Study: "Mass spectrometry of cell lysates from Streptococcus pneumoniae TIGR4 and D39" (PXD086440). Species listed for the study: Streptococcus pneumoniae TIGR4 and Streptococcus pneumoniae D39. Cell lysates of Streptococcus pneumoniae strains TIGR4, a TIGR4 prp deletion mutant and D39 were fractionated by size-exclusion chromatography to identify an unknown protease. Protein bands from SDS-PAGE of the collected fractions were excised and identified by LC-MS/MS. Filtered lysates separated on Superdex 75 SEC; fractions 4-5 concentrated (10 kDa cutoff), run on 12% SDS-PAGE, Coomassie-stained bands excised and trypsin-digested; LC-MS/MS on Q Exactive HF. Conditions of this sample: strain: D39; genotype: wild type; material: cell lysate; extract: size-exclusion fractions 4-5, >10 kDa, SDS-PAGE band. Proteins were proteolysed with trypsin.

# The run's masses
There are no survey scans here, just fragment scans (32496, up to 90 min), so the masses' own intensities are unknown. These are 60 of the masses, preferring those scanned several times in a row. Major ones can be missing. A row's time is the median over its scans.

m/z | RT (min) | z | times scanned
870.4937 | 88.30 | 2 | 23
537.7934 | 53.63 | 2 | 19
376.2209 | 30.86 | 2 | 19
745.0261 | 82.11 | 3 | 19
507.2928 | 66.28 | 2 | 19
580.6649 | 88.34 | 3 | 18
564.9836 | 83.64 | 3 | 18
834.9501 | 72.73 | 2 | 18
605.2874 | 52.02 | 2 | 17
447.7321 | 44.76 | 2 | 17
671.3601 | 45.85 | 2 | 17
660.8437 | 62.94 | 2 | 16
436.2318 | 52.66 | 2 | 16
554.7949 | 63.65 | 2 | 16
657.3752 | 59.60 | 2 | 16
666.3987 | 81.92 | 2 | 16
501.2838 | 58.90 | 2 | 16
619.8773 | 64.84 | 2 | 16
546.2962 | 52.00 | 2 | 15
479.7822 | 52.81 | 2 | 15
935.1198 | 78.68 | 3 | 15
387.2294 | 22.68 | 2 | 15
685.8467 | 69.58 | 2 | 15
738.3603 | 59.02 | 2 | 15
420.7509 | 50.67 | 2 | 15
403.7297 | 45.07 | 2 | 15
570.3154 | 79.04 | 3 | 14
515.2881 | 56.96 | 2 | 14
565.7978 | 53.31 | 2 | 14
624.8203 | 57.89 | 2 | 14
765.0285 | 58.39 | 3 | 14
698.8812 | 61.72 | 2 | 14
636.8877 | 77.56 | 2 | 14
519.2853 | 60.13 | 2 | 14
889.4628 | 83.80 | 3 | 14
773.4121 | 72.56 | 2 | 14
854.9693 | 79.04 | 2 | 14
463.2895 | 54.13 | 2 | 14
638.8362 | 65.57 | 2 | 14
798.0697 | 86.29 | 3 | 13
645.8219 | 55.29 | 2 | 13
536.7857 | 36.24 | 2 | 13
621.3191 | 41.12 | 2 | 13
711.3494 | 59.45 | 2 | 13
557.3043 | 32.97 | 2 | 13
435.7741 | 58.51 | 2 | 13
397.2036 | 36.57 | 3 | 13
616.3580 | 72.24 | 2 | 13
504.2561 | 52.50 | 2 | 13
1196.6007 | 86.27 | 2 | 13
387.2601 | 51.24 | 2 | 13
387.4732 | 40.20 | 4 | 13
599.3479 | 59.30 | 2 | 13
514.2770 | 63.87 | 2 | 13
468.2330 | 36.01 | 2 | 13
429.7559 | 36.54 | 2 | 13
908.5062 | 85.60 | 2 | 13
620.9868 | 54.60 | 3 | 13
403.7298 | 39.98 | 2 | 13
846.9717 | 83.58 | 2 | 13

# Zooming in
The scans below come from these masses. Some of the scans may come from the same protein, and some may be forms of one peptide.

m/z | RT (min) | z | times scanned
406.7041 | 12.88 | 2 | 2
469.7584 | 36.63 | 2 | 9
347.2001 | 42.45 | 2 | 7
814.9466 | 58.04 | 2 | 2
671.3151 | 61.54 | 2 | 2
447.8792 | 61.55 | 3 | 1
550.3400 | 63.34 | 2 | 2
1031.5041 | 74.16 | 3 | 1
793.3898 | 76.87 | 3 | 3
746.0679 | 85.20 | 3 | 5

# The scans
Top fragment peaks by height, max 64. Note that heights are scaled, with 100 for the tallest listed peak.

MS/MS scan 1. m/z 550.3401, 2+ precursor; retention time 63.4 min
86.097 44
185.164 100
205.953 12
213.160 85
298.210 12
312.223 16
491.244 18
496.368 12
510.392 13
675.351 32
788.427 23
First choice: VLVLALSQEK (prob. 0.90)
Assigned peaks:
| m/z | ion |
|---|---|
| 86.097 | imm. L/I |
| 185.164 | a2 |
| 213.160 | b2 |
| 312.223 | b3 |
| 491.244 | y4 |

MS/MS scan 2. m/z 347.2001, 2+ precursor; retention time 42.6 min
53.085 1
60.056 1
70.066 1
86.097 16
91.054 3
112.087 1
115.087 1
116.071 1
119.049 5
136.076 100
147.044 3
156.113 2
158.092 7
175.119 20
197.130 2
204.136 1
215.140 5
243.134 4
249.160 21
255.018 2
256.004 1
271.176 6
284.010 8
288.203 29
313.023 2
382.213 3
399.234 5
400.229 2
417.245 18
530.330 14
First choice: LAGFTGK (prob. 0.60); else something unlisted (prob. 0.40)
Assigned peaks:
| m/z | ion |
|---|---|
| 86.097 | imm. L/I |
| 204.136 | y2 |

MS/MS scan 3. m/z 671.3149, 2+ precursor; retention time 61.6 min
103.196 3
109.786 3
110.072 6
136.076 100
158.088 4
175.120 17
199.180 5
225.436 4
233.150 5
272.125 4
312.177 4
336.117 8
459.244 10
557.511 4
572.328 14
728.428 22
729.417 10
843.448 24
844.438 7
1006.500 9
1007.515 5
First choice: DGYYDGVIFHR (prob. 0.99)
Assigned peaks:
| m/z | ion |
|---|---|
| 110.072 | imm. H |
| 136.076 | imm. Y |
| 175.120 | y1 |
| 272.125 | DGV internal |
| 312.177 | y2 |
| 336.117 | b3 |
| 459.244 | y3 |
| 572.328 | y4 |
| 728.428 | y6 |
| 843.448 | y7 |
| 1006.500 | y8 |

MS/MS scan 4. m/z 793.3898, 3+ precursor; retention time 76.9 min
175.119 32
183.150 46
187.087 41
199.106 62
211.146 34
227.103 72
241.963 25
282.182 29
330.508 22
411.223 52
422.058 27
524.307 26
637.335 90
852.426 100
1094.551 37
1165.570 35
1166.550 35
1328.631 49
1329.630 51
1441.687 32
First choice: GGWPEPIAEIYANQGGTPHLDR (prob. 0.90)
Assigned peaks:
| m/z | ion |
|---|---|
| 175.119 | y1 |
| 282.182 | PIA internal |
| 411.223 | EPIA internal |
| 524.307 | PIAEI internal |
| 637.335 | y5 |
| 852.426 | y8 |
| 1094.551 | y10 |
| 1165.570 | y11 |
| 1328.631 | y12 |
| 1329.630 | y12 isotope |

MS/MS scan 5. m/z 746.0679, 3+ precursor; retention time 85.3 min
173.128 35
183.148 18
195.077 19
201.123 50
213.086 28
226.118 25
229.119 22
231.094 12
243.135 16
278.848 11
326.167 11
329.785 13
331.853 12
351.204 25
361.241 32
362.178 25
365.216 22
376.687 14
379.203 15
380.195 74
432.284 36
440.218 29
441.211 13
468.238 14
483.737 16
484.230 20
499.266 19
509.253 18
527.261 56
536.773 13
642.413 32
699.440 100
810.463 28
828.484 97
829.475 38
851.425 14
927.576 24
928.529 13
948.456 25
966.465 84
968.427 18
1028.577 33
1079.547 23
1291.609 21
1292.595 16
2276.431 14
First choice: ELHFPQVDIETVEGPLATIK (prob. 0.50); else ELHFPQVDIETVEGPIATIK (prob. 0.50)
The sequence fits with Ile and with Leu.
Assigned peaks (best match):
| m/z | ion |
|---|---|
| 173.128 | TV-CO internal |
| 201.123 | TV internal |
| 226.118 | PQ internal |
| 229.119 | DI internal |
| 243.135 | b2 |
| 361.241 | y3 |
| 362.178 | b3-H2O |
| 376.687 | b6 2+ |
| 380.195 | b3 |
| 432.284 | y4 |
| 483.737 | b8 2+ |
| 499.266 | a4 |
| 509.253 | b4-H2O |
| 527.261 | b4 |
| 642.413 | y6 |
| 699.440 | y7 |
| 810.463 | y8-H2O |
| 828.484 | y8 |
| 851.425 | b7 |
| 948.456 | b8-H2O |
| 966.465 | b8 |
| 1079.547 | b9 |
| 1291.609 | b11-H2O |
| 1292.595 | b11-NH3 |

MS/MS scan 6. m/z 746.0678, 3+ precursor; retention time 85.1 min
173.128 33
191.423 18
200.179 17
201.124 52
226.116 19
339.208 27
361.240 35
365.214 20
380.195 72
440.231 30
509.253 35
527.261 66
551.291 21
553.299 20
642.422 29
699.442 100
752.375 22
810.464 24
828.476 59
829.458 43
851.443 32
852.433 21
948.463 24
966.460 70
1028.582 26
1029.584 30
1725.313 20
First choice: ELHFPQVDIETVEGPLATIK (prob. 0.50); else ELHFPQVDIETVEGPIATIK (prob. 0.50)
The sequence fits with Ile and with Leu.
Assigned peaks (best match):
| m/z | ion |
|---|---|
| 173.128 | TV-CO internal |
| 201.124 | TV internal |
| 361.240 | y3 |
| 380.195 | b3 |
| 509.253 | b4-H2O |
| 527.261 | b4 |
| 553.299 | PQVDI internal |
| 642.422 | y6 |
| 699.442 | y7 |
| 752.375 | b6 |
| 810.464 | y8-H2O |
| 828.476 | y8 |
| 851.443 | b7 |
| 948.463 | b8-H2O |
| 966.460 | b8 |
| 1028.582 | y10 |
| 1029.584 | y10 isotope |

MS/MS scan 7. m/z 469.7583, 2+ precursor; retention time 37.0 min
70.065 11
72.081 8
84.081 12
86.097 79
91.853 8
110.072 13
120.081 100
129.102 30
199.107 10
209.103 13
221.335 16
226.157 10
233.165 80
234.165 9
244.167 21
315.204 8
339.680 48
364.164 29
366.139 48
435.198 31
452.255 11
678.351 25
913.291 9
First choice: LFPEHAPK (prob. 0.99)
Assigned peaks:
| m/z | ion |
|---|---|
| 70.065 | imm. P |
| 84.081 | imm. K-NH3 |
| 86.097 | imm. L/I |
| 110.072 | imm. H |
| 120.081 | imm. F |
| 129.102 | y1-H2O |
| 209.103 | HA internal |
| 233.165 | a2 |
| 244.167 | y2 |
| 315.204 | y3 |
| 339.680 | y6 2+ |
| 435.198 | PEHA internal |
| 452.255 | y4 |
| 678.351 | y6 |

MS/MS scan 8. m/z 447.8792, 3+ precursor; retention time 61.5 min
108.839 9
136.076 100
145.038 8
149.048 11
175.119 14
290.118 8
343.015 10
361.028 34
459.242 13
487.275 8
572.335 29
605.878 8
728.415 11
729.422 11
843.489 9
Same neutral mass as scan 3, at another charge and at about the same time. The peaks in common include that scan's y1, y3, y4 and y6.
First choice: DGYYDGVIFHR (prob. 0.90)
Assigned peaks:
| m/z | ion |
|---|---|
| 136.076 | imm. Y |
| 175.119 | y1 |
| 459.242 | y3 |
| 572.335 | y4 |
| 728.415 | y6 |

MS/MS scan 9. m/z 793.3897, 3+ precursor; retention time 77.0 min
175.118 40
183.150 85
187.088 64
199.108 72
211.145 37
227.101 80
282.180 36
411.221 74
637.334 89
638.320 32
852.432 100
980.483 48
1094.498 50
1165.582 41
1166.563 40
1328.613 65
Same precursor as scan 4 and at about the same time. Shared peaks include scan 4's y1, y5, y8, y11 and y12.
First choice: GGWPEPIAEIYANQGGTPHLDR (prob. 0.90)
Assigned peaks:
| m/z | ion |
|---|---|
| 175.118 | y1 |
| 183.150 | PI-CO internal |
| 199.108 | TP internal |
| 211.145 | PI internal |
| 227.101 | PE internal |
| 282.180 | PIA internal |
| 411.221 | EPIA internal |
| 637.334 | y5 |
| 852.432 | y8 |
| 980.483 | y9 |
| 1165.582 | y11 |
| 1328.613 | y12 |

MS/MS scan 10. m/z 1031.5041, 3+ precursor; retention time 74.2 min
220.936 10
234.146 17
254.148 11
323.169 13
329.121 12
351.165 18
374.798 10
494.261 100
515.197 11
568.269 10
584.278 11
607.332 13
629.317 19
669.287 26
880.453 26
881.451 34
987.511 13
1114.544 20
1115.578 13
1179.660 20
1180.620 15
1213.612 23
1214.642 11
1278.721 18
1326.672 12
First choice: GALSMANAGPNTN[+0.9840]GSQFFIVQNQHLPYSK (prob. 0.30); else GALSMANAGPNTNGSQFFIVQNQHLPYSK with an M+1 precursor (prob. 0.15); else IYDRNGVPIAEDATSYNVYAVIDENYK (prob. 0.10); else GALSMAN[+0.9840]AGPNTNGSQFFIVQNQHLPYSK (prob. 0.05); else something unlisted (prob. 0.40)
Assigned peaks (best match):
| m/z | ion |
|---|---|
| 234.146 | y2 |
| 494.261 | y4 |
| 607.332 | y10 2+ |
| 1114.544 | y9 |
| 1213.612 | y10 |

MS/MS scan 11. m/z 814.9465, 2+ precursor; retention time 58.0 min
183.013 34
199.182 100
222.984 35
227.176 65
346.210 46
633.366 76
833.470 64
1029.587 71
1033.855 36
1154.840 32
First choice: IISGDNPVTVSSIAQK (prob. 0.45); else IISGDNPVTVSSLAQK (prob. 0.45)
The sequence fits with Ile and with Leu.
Assigned peaks (best match):
| m/z | ion |
|---|---|
| 199.182 | a2 |
| 227.176 | b2 |
| 346.210 | y3 |
| 633.366 | y6 |
| 833.470 | y8 |
| 1029.587 | y10 |

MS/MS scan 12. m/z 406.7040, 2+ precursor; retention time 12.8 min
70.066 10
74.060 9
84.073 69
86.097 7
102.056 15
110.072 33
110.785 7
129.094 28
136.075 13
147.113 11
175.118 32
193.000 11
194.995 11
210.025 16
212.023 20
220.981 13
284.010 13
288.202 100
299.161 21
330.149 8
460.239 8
First choice: TNHGDLR (prob. 0.90)
Assigned peaks:
| m/z | ion |
|---|---|
| 74.060 | a1 |
| 86.097 | imm. L/I |
| 110.072 | imm. H |
| 175.118 | y1 |
| 288.202 | y2 |
| 299.161 | y5 2+ |

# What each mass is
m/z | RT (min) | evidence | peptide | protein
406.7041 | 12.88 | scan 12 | TNHGDLR | peptidylprolyl isomerase (A0A0H2ZLJ0)
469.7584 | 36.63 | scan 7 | LFPEHAPK | peptidylprolyl isomerase (A0A0H2ZLJ0)
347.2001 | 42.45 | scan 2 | LAGFTGK (uncertain) | exp7, if the peptide is right
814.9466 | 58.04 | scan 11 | IISGDNPVTVSSIAQK (I or L uncertain) | exp7
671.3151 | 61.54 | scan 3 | DGYYDGVIFHR | peptidylprolyl isomerase (A0A0H2ZLJ0)
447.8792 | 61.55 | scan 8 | DGYYDGVIFHR | peptidylprolyl isomerase (A0A0H2ZLJ0)
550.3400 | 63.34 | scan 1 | VLVLALSQEK | exp7
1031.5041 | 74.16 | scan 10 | GALSMANAGPNTN[+0.9840]GSQFFIVQNQHLPYSK (only a guess) | peptidylprolyl isomerase (A0A0H2ZLJ0), if the peptide is right
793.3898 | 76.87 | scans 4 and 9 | GGWPEPIAEIYANQGGTPHLDR | peptidylprolyl isomerase (A0A0H2ZLJ0)
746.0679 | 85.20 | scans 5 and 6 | ELHFPQVDIETVEGPLATIK (I or L uncertain) | peptidylprolyl isomerase (A0A0H2ZLJ0)

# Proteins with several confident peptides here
- Scans 1 and 11: 2 peptides of Probable cation-transporting ATPase exp7 (exp7, P35597). These scans cover residues 407-416 and 460-475 of its 778 residues. Scan 2 may belong here too.
- Scans 3, 4, 5, 6, 7, 8, 9 and 12: 5 peptides of peptidylprolyl isomerase (SPD_1367, A0A0H2ZLJ0). These scans cover residues 270-296, 299-306, 317-327 and 401-422 of its 466 residues. Scan 10 may belong here too.